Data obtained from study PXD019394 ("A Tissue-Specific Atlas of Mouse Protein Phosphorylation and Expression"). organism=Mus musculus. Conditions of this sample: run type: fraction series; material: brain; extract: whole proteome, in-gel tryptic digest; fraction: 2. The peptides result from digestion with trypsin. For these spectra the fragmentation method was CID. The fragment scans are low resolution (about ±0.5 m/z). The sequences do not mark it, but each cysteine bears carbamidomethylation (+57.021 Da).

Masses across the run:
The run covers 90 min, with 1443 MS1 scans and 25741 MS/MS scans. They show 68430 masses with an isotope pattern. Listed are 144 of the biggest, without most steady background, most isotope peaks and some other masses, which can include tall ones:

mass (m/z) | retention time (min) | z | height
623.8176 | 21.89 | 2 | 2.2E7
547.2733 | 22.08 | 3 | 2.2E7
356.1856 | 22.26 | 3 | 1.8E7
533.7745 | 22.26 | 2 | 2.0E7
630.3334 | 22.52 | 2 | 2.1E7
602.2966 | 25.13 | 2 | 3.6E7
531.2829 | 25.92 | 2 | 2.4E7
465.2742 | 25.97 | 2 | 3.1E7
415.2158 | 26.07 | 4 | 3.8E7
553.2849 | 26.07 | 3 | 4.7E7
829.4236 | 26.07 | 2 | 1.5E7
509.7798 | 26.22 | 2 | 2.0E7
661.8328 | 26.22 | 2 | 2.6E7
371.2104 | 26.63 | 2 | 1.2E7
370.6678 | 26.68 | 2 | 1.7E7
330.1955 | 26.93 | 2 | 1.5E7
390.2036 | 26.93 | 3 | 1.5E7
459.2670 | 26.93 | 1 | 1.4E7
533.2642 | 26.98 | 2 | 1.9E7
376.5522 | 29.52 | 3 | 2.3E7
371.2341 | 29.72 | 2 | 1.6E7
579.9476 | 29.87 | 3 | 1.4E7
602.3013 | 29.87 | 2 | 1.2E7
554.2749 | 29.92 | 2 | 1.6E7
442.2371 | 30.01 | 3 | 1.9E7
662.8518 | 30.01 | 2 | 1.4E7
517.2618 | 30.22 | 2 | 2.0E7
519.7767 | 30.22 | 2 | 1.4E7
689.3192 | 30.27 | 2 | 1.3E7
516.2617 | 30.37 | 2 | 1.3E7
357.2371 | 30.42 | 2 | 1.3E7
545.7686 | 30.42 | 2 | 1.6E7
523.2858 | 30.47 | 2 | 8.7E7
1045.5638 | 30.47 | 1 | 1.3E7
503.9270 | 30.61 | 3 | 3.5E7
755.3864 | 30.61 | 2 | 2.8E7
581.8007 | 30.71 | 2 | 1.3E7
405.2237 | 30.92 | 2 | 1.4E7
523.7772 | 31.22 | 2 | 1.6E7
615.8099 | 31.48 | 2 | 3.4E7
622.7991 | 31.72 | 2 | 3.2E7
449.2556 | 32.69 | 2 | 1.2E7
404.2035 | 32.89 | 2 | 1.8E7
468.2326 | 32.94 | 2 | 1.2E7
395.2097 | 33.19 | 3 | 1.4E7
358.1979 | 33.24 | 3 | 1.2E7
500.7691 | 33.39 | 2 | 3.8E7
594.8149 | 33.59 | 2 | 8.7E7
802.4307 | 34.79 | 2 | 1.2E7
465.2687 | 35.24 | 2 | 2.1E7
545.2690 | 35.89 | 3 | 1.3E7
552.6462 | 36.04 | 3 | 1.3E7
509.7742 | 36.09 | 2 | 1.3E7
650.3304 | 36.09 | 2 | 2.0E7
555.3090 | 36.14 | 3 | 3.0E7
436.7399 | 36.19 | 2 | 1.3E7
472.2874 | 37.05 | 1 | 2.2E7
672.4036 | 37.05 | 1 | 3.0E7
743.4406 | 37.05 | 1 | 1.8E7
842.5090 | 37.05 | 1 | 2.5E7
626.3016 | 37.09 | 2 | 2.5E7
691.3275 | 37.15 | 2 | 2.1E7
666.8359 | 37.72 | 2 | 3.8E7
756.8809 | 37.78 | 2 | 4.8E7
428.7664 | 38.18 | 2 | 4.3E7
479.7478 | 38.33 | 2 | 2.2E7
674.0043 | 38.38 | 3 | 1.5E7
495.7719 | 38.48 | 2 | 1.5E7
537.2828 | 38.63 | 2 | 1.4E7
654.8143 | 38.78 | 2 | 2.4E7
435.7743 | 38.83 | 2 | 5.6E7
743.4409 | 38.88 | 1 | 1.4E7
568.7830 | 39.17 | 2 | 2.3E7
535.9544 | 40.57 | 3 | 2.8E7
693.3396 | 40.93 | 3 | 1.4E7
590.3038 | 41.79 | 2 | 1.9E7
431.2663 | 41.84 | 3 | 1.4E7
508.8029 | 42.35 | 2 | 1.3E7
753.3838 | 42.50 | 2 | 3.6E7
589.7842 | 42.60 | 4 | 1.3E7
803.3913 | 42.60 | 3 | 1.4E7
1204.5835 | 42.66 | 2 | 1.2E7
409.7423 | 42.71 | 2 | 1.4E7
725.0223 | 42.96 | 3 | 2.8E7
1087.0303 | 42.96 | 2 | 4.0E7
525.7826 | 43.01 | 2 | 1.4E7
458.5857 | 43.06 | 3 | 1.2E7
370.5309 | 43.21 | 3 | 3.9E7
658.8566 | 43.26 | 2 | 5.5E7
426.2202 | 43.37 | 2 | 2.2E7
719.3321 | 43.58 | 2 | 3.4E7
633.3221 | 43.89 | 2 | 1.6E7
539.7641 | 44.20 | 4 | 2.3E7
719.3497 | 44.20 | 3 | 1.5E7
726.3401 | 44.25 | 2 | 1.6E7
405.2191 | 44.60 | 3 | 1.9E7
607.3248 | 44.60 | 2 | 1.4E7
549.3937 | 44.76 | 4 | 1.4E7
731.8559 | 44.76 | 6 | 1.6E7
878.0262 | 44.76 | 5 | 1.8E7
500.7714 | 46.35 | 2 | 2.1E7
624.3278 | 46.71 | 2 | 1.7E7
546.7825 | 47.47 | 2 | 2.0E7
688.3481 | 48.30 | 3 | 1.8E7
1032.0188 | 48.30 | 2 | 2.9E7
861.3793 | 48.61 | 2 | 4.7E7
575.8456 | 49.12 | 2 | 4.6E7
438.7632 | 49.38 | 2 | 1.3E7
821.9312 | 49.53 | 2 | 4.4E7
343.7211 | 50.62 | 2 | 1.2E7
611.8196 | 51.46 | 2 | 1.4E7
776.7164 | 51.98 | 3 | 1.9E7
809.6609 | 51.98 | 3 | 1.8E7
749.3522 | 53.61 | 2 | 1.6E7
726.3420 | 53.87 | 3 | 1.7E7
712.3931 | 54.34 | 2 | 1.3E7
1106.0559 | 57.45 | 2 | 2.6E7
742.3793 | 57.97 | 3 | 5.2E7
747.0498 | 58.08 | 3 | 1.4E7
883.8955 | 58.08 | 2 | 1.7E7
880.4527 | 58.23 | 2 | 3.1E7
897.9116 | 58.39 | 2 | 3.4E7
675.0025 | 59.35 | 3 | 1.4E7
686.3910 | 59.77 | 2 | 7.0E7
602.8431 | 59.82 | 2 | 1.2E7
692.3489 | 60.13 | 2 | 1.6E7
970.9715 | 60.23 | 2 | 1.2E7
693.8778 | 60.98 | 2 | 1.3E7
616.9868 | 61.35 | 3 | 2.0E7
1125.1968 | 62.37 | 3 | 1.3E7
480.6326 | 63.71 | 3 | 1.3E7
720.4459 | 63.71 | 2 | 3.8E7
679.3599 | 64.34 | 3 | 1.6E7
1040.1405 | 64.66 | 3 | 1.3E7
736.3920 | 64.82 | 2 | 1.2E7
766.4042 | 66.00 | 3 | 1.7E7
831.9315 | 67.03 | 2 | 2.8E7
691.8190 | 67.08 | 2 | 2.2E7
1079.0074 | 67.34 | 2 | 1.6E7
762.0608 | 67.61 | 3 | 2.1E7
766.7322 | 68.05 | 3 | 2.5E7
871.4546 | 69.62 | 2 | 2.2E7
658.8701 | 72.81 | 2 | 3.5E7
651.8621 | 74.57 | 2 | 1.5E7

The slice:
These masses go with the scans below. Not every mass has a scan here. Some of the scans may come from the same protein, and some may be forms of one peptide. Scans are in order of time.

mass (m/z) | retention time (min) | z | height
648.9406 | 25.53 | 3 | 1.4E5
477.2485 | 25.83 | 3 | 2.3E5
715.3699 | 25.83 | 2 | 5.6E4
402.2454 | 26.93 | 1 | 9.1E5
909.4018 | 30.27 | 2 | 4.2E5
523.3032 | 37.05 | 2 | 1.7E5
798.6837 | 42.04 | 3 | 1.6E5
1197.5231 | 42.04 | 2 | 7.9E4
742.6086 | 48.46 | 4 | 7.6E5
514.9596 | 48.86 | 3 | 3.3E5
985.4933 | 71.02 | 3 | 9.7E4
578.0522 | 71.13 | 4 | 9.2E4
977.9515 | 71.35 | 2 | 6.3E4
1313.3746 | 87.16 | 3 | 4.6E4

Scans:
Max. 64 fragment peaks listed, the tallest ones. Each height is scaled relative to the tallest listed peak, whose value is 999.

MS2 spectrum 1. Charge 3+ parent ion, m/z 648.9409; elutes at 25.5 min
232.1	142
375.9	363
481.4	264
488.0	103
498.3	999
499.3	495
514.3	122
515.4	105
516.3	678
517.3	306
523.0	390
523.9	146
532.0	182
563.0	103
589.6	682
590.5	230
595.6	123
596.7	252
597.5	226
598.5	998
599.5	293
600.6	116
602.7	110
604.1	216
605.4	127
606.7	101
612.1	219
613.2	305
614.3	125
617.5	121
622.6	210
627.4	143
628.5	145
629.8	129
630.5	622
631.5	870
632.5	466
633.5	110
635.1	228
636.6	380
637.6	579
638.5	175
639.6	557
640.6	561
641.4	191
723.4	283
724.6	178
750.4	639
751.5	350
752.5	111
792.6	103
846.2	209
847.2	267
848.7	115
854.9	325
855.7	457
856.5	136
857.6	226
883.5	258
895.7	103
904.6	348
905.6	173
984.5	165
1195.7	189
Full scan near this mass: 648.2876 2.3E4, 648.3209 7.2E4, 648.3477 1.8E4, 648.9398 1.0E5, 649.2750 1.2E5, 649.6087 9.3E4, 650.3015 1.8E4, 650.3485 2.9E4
Candidate: HVCTHDPNTCSFQEGR
How sure: 99%
From: Plexin-A4 (Plxna4, Q80UG2)
Annotated peaks: 232.1 (y2+) | 375.9 (b6++) | 481.4 (b8++) | 498.3 (b4+) | 532.0 (b9++) | 598.5 (y10++) | 612.1 (b10++) | 723.4 (y6+) | 750.4 (b6+) | 751.5 (b6+ 13C) | 854.9 (y14++) | 857.6 (b14++) | 883.5 (y7+) | 904.6 (y15++) | 984.5 (y8+) | 1195.7 (y10+)

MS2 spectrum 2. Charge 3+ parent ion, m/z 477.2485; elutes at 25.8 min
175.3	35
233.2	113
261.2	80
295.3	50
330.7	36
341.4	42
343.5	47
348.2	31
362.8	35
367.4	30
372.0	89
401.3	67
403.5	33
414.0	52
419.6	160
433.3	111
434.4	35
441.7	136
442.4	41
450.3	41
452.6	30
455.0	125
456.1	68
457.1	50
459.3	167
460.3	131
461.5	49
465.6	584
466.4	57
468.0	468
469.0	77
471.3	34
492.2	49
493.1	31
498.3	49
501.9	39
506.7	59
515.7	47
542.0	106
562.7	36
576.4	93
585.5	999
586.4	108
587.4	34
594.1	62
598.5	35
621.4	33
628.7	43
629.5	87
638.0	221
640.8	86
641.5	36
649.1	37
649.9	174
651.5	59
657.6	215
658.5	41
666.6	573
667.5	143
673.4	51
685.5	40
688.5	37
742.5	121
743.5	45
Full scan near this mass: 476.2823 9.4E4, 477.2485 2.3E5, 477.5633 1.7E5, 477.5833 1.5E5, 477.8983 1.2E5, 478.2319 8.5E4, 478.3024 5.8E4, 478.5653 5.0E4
Candidate: PYSSGPVGSEKPPK
How sure: 99%
From: Kalirin (Kalrn, A2CG49)
Annotated peaks: 233.2 (a2+) | 261.2 (b2+) | 341.4 (y3+) | 348.2 (b3+) | 372.0 (y7++) | 492.2 (b5+) | 542.0 (y11++) | 576.4 (y12-H2O++) | 585.5 (y12++) | 598.5 (y5+) | 666.6 (y13++) | 685.5 (y6+) | 688.5 (b7+) | 742.5 (y7+) | 743.5 (y7+ 13C)

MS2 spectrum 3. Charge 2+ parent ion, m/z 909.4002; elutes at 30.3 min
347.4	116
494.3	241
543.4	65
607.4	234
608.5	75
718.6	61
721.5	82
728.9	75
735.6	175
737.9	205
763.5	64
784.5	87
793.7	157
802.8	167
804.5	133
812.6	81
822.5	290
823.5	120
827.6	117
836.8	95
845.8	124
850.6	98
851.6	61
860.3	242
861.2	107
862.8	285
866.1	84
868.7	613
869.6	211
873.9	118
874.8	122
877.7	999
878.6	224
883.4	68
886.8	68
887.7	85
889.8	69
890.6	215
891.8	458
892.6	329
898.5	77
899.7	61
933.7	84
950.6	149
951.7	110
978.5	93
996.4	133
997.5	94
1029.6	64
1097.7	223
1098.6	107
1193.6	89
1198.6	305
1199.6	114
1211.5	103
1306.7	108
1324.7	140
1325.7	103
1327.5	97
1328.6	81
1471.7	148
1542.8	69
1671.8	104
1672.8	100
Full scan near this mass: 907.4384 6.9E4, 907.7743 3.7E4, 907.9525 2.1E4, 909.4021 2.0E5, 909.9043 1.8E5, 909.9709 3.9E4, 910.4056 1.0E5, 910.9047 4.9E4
Candidate: unidentified

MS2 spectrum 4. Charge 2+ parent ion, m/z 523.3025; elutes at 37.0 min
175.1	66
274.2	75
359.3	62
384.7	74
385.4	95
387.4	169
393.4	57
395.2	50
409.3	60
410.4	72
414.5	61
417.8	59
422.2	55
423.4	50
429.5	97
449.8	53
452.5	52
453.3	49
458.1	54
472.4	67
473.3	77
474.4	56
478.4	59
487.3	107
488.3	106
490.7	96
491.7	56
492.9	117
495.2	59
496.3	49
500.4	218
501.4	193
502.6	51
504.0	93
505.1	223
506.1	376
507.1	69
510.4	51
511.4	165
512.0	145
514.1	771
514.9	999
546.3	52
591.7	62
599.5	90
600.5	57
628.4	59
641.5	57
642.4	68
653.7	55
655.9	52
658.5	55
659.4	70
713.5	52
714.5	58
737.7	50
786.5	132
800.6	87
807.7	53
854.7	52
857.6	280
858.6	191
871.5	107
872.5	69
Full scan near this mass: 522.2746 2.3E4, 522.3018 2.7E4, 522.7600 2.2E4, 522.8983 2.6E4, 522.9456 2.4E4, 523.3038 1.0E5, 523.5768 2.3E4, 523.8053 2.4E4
Candidate: STGSNVILVR
How sure: 99%
From: Low-density lipoprotein receptor-related protein 4 (Lrp4, Q8VI56)
Annotated peaks: 175.1 (y1+) | 274.2 (y2+) | 387.4 (y3+) | 429.5 (y8++) | 500.4 (y4+) | 514.1 (parent-H2O++) | 546.3 (b6+) | 599.5 (y5+) | 641.5 (b7-H2O+) | 642.4 (b7-NH3+) | 659.4 (b7+) | 713.5 (y6+) | 800.6 (y7+) | 857.6 (y8+) | 858.6 (y8+ 13C) | 871.5 (b9+) | 872.5 (b9+ 13C)

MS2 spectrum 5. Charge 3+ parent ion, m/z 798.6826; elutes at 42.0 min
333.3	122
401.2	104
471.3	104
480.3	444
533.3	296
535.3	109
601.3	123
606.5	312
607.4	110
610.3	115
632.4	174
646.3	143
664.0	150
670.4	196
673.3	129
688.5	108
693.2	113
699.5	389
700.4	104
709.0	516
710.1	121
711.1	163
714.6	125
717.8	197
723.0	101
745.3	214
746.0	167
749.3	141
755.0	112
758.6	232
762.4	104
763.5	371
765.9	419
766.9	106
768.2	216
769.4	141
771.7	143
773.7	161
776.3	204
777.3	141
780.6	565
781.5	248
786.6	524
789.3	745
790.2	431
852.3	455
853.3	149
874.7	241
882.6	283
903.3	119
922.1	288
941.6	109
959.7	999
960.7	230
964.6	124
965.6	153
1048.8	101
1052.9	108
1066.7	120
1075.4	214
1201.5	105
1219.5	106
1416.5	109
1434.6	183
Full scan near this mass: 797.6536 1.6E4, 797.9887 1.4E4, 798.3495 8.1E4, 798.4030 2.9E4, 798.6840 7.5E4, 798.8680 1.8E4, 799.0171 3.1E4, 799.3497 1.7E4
Candidate: DGVEDGDSQGDGSSQPDTISIASR isolated at M+1
How sure: 90%
From: Kalirin (Kalrn, A2CG49)
Annotated peaks: 333.3 (y3+) | 401.2 (b4+) | 480.3 (y9++) | 533.3 (y5+) | 601.3 (b13-H2O++) | 610.3 (b13++) | 646.3 (y6+) | 670.4 (b7-H2O+) | 688.5 (b7+) | 717.8 (y14++ or b15++) | 746.0 (y15++) | 874.7 (b18++) | 903.3 (b9+) | 922.1 (b19-H2O++) | 941.6 (y9-H2O+) | 959.7 (y9+) | 960.7 (y9+ 13C) | 965.6 (b20-H2O++) | 1066.7 (b22++) | 1075.4 (b11+) | 1201.5 (b13-H2O+) | 1219.5 (b13+) | 1434.6 (b15+)

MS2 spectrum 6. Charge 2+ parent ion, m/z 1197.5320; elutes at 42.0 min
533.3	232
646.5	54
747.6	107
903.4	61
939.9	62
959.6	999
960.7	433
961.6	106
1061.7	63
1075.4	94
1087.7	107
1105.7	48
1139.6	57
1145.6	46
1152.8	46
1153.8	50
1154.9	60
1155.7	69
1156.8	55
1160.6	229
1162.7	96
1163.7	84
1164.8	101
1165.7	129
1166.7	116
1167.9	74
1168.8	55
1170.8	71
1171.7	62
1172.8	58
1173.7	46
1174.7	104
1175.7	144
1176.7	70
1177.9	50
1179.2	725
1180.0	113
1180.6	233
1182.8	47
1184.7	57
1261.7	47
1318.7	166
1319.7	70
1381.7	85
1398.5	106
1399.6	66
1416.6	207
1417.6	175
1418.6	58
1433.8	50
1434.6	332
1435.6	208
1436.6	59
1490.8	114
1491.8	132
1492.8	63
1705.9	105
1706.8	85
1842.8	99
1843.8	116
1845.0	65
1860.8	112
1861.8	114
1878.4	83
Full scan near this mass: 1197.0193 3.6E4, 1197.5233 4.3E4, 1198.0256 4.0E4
Candidate: DGVEDGDSQGDGSSQPDTISIASR isolated at M+1
How sure: 90%
From: Kalirin (Kalrn, A2CG49)
Annotated peaks: 533.3 (y5+) | 646.5 (y6+) | 747.6 (y7+) | 903.4 (b9+) | 959.6 (y9+) | 960.7 (y9+ 13C) | 1061.7 (y21++) | 1075.4 (b11+) | 1087.7 (y10+) | 1139.6 (y23++) | 1174.7 (y11+) | 1261.7 (y12+) | 1318.7 (y13+) | 1319.7 (y13+ 13C) | 1416.6 (b15-H2O+) | 1433.8 (y14+) | 1434.6 (b15+) | 1435.6 (b15+ 13C) | 1490.8 (y15+) | 1491.8 (y15+ 13C) | 1705.9 (y17+) | 1706.8 (y17+ 13C) | 1842.8 (b19-H2O+) | 1860.8 (b19+) | 1861.8 (b19+ 13C)

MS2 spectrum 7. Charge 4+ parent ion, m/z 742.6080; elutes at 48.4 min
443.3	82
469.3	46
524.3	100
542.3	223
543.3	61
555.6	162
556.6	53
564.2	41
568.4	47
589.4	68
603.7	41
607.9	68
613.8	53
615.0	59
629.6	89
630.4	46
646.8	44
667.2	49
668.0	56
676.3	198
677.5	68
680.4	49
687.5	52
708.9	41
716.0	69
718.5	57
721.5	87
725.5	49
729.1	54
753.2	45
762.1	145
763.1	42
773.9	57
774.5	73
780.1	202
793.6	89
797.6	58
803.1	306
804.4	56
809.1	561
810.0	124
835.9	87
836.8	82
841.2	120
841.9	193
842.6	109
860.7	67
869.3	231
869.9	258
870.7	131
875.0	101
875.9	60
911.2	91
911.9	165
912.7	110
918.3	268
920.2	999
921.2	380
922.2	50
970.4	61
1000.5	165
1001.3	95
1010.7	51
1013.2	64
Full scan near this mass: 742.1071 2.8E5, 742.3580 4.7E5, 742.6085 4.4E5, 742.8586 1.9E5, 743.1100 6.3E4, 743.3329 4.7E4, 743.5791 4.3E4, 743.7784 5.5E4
Candidate: no confident match

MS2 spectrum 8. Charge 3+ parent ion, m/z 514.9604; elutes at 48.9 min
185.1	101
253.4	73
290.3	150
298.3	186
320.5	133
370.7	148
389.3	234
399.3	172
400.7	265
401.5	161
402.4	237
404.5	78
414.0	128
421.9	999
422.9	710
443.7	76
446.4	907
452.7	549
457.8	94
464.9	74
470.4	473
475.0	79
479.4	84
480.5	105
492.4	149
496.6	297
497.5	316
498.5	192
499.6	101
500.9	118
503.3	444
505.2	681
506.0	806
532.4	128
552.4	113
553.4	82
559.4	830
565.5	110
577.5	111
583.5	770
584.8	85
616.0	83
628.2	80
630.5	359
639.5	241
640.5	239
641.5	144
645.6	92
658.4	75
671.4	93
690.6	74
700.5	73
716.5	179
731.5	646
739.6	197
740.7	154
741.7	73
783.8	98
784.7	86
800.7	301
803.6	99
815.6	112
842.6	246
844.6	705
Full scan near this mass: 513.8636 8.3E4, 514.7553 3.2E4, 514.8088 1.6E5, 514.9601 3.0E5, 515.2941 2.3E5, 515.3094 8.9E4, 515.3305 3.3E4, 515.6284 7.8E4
Candidate: no reliable match

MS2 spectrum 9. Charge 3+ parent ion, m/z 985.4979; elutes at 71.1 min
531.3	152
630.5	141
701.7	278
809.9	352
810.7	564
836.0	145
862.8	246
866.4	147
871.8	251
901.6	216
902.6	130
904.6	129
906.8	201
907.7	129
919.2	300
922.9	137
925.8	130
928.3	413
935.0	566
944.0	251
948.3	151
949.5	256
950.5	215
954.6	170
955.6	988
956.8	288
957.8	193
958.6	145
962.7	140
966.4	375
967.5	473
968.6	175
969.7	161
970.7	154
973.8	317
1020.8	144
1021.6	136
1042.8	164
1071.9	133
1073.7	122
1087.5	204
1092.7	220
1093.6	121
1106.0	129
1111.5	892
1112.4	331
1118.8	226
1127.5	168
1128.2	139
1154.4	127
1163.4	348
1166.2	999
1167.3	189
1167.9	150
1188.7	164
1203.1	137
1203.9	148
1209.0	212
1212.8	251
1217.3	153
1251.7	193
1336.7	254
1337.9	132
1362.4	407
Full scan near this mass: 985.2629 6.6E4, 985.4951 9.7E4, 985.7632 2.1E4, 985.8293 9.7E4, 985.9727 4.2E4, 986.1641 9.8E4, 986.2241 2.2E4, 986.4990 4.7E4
Candidate: ASLDGSQHEDIITTGLQTTDGLAVDAIGR
How sure: 90%
From: Low-density lipoprotein receptor-related protein 4 (Lrp4, Q8VI56)
Annotated peaks: 531.3 (y5+ or b6+) | 630.5 (y6+) | 901.6 (y18++) | 1042.8 (b20++) | 1087.5 (y11+) | 1127.5 (b22++) | 1163.4 (b23++) | 1188.7 (y12+) | 1212.8 (b24++ or y23++) | 1362.4 (b27++)

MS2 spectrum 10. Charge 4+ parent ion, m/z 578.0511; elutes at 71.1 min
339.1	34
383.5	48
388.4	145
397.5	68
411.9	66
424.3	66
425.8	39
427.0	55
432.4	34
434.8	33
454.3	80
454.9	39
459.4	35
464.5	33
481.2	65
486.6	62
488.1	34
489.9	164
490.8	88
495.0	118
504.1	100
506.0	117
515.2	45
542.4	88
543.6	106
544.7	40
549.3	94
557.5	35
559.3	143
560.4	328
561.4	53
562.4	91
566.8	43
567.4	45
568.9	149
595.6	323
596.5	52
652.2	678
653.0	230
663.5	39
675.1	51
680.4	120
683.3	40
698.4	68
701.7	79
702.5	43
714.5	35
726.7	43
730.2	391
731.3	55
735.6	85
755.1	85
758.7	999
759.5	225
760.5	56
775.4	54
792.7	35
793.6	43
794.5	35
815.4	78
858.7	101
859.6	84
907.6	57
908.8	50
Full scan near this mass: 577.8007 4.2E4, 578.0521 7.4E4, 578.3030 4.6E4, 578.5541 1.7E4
Candidate: unidentified

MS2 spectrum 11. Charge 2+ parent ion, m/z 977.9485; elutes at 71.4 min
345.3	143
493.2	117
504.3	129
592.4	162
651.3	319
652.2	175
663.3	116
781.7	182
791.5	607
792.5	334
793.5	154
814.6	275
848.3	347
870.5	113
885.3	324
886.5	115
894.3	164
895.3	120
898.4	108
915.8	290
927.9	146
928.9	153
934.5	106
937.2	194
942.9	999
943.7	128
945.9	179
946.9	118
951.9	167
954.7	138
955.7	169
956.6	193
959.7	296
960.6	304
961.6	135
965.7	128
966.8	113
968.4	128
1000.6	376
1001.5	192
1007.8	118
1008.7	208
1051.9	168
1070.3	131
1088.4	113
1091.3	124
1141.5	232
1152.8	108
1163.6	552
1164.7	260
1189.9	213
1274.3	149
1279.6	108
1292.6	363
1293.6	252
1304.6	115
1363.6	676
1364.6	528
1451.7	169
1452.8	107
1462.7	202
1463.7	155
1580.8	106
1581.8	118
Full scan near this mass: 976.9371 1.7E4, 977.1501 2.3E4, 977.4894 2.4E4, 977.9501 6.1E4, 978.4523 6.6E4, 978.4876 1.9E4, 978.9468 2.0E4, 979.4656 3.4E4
Candidate: SEYIVAEYDAYFEEVK
How sure: 99%
From: Kalirin (Kalrn, A2CG49)
Annotated peaks: 493.2 (b4+) | 504.3 (y4+) | 592.4 (b5+) | 651.3 (y5+) | 652.2 (y5+ 13C) | 663.3 (b6+) | 814.6 (y6+) | 885.3 (y7+) | 886.5 (y7+ 13C) | 934.5 (y15++) | 955.7 (b8+) | 1000.6 (y8+) | 1001.5 (y8+ 13C) | 1070.3 (b9+) | 1141.5 (b10+) | 1163.6 (y9+) | 1164.7 (y9+ 13C) | 1292.6 (y10+) | 1293.6 (y10+ 13C) | 1304.6 (b11+) | 1363.6 (y11+) | 1364.6 (y11+ 13C) | 1451.7 (b12+) | 1452.8 (b12+ 13C) | 1462.7 (y12+) | 1463.7 (y12+ 13C) | 1580.8 (b13+) | 1581.8 (b13+ 13C)

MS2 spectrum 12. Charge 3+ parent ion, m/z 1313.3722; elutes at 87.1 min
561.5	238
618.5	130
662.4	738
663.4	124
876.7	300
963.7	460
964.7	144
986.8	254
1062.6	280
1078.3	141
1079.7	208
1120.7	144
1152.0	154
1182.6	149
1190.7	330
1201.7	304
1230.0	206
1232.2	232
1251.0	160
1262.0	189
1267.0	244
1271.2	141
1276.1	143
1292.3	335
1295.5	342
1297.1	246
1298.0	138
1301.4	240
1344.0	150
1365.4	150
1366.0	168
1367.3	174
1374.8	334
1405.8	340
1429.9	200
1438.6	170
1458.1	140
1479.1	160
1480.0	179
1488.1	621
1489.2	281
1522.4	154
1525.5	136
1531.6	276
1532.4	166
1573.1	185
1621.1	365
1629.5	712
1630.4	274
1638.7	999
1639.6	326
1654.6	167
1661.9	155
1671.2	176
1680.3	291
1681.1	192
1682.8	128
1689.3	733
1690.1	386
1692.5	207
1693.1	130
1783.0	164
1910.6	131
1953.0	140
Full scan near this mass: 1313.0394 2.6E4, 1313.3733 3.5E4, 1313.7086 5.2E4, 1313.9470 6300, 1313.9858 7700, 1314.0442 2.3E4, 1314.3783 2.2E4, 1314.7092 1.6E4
Candidate: NEPVDRPPVLLIAN(+0.98)SQNILATYLSGAQVSTITPTSTR
How sure: 35%
Other candidates: NEPVDRPPVLLIANSQN(+0.98)ILATYLSGAQVSTITPTSTR (30%); NEPVDRPPVLLIANSQ(+0.98)NILATYLSGAQVSTITPTSTR (15%); N(+0.98)EPVDRPPVLLIANSQNILATYLSGAQVSTITPTSTR (5%)
From: Prolow-density lipoprotein receptor-related protein 1 (Lrp1, Q91ZX7)
Annotated peaks under the best match: 662.4 (y6+) | 663.4 (y6+ 13C) | 876.7 (y8+) | 963.7 (y9+) | 964.7 (y9+ 13C) | 986.8 (b18++) | 1062.6 (y10+) | 1190.7 (y11+) | 1201.7 (b22-H2O++) | 1366.0 (b26-H2O++) | 1374.8 (b26++) | 1405.8 (y14+) | 1429.9 (b27-H2O++) | 1488.1 (b28++) | 1638.7 (b31++) | 1689.3 (b32++) | 1692.5 (y32++) | 1783.0 (y17+)

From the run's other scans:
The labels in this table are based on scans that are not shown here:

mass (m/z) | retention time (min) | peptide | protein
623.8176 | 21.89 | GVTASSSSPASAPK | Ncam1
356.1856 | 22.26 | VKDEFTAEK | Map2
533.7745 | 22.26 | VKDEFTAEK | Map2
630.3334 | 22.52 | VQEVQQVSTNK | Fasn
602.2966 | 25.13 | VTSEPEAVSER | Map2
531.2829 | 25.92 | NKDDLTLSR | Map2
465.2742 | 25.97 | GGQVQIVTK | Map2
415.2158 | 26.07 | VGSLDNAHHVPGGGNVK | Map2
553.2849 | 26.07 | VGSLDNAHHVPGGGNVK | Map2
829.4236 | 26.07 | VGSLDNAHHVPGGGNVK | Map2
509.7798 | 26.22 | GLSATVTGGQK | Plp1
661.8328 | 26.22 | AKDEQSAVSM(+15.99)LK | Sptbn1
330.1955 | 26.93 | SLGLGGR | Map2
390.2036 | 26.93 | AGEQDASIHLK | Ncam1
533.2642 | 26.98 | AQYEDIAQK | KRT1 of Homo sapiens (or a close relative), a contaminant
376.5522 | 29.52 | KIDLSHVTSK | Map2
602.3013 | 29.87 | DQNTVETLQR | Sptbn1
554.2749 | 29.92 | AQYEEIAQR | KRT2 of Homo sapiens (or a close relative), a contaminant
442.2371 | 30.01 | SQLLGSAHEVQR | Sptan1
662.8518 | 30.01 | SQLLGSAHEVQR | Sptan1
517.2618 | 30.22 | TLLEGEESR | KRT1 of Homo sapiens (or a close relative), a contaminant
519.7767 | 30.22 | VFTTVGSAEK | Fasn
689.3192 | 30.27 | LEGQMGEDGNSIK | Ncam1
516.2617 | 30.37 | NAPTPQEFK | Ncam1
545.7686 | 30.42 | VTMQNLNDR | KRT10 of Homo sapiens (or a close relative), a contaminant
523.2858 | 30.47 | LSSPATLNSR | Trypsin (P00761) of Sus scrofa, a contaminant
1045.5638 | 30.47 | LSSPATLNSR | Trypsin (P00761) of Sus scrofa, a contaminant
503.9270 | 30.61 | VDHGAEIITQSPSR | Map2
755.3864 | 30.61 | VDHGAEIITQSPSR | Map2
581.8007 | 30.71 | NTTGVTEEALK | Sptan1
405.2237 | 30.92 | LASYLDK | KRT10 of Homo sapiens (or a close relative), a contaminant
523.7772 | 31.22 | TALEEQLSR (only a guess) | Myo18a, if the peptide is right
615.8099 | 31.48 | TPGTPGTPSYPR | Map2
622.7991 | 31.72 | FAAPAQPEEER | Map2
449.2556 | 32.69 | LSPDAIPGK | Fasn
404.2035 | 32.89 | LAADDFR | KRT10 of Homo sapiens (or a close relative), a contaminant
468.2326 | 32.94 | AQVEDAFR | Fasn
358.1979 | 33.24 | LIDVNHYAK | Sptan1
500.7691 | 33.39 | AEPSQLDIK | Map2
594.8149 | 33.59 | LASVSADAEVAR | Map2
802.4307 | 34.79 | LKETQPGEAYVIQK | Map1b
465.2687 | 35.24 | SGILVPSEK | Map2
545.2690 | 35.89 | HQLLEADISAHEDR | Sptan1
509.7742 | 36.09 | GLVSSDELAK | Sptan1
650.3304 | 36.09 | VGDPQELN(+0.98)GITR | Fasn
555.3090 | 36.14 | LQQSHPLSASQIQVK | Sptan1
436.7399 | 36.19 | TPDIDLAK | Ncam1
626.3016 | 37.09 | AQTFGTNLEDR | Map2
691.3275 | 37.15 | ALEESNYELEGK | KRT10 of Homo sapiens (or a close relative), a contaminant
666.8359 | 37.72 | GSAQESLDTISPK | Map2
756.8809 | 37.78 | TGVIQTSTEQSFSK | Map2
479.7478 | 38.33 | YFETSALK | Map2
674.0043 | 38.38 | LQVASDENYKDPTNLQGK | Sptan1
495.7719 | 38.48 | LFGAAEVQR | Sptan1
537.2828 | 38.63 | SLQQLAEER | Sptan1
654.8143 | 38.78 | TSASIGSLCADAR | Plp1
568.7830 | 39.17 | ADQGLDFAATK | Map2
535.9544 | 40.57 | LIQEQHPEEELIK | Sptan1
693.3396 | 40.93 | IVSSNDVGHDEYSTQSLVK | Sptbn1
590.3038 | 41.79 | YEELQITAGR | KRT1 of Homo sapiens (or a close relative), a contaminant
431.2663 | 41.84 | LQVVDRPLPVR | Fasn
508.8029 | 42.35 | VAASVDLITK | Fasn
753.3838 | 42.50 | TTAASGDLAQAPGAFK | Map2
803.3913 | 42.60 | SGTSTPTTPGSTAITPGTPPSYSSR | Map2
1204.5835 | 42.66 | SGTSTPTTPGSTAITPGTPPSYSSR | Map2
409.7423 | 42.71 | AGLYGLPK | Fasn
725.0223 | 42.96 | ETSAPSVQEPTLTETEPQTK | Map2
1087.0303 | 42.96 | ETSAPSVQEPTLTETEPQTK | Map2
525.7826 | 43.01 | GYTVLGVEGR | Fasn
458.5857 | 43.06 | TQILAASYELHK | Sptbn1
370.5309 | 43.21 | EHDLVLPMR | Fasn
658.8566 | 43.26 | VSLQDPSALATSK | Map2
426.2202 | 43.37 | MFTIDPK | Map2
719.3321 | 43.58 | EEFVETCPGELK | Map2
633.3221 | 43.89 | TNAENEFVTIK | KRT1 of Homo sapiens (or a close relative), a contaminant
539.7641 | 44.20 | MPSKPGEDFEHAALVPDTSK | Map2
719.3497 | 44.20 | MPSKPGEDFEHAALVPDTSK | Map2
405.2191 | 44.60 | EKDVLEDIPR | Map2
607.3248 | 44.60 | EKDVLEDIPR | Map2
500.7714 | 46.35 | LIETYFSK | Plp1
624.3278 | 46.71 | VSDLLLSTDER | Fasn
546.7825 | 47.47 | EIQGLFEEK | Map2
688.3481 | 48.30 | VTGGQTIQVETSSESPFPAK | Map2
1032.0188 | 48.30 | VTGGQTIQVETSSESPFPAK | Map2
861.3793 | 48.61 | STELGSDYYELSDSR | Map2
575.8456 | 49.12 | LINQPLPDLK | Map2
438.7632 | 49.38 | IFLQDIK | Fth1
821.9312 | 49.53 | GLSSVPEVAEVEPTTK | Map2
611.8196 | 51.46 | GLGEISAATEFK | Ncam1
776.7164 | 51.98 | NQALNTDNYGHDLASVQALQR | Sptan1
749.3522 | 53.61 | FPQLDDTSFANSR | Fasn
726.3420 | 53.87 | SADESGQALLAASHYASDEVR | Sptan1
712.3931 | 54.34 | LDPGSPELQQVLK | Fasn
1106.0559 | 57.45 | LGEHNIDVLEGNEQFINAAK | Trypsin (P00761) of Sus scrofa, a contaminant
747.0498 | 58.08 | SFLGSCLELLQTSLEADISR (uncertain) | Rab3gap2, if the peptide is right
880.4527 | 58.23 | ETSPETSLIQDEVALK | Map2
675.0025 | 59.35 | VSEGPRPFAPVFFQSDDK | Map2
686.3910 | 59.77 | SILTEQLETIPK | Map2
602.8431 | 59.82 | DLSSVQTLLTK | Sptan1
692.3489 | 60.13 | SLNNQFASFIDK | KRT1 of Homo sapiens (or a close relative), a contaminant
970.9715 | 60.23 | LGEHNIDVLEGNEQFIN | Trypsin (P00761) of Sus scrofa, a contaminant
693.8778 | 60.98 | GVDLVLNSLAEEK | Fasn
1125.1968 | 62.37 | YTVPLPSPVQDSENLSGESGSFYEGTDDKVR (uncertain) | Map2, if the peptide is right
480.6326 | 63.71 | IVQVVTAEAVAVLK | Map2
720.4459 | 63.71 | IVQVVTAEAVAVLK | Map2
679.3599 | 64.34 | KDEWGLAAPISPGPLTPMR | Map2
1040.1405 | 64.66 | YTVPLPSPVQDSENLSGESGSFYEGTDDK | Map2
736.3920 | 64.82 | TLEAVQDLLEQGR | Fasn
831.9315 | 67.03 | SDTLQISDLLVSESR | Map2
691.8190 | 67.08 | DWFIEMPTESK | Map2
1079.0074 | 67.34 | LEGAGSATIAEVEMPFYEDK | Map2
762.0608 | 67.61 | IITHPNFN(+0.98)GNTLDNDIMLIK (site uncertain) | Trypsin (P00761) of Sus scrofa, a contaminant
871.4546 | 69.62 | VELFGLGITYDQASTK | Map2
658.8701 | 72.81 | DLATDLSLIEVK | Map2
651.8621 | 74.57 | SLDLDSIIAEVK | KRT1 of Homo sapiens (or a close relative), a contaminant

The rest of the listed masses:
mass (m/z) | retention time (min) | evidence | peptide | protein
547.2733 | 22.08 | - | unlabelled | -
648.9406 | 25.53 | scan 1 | HVCTHDPNTCSFQEGR | Plxna4
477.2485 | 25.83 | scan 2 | PYSSGPVGSEKPPK | Kalrn
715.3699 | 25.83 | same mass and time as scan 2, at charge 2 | PYSSGPVGSEKPPK | Kalrn
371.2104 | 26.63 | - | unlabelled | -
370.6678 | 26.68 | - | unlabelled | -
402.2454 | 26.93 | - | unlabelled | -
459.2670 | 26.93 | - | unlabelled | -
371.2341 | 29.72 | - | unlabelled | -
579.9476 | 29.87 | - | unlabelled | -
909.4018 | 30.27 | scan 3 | unlabelled | -
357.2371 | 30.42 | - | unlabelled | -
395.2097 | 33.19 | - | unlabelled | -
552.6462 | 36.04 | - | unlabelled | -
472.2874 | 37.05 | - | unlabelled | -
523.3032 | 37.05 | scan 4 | STGSNVILVR | Lrp4
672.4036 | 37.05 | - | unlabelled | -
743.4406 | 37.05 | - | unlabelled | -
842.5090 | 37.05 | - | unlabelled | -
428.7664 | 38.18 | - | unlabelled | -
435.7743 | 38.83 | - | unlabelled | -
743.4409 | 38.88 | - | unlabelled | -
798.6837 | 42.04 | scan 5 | DGVEDGDSQGDGSSQPDTISIASR isolated at M+1 | Kalrn
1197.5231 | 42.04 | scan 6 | DGVEDGDSQGDGSSQPDTISIASR isolated at M+1 | Kalrn
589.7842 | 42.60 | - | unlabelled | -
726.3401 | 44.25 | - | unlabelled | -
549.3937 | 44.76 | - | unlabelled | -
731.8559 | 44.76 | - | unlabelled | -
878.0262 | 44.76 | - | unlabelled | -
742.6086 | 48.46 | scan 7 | unlabelled | -
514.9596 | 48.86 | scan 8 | unlabelled | -
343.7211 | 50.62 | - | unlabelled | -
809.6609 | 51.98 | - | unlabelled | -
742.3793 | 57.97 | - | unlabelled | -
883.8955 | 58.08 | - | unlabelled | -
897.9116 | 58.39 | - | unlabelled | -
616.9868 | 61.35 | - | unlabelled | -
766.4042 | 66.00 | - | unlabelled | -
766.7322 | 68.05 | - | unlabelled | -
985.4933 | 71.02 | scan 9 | ASLDGSQHEDIITTGLQTTDGLAVDAIGR | Lrp4
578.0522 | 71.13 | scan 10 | unlabelled | -
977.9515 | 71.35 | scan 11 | SEYIVAEYDAYFEEVK | Kalrn
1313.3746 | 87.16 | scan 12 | NEPVDRPPVLLIAN(+0.98)SQNILATYLSGAQVSTITPTSTR (site uncertain) | Lrp1

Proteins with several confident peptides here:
- Scans 2, 5, 6 and 11: 3 peptides of Kalirin (Kalrn, A2CG49). These scans cover residues 1583-1606, 1999-2014 and 2236-2249 of its 2964 residues.
- Scans 4 and 9: 2 peptides of Low-density lipoprotein receptor-related protein 4 (Lrp4, Q8VI56). These scans cover residues 1108-1136 and 1281-1290 of its 1905 residues.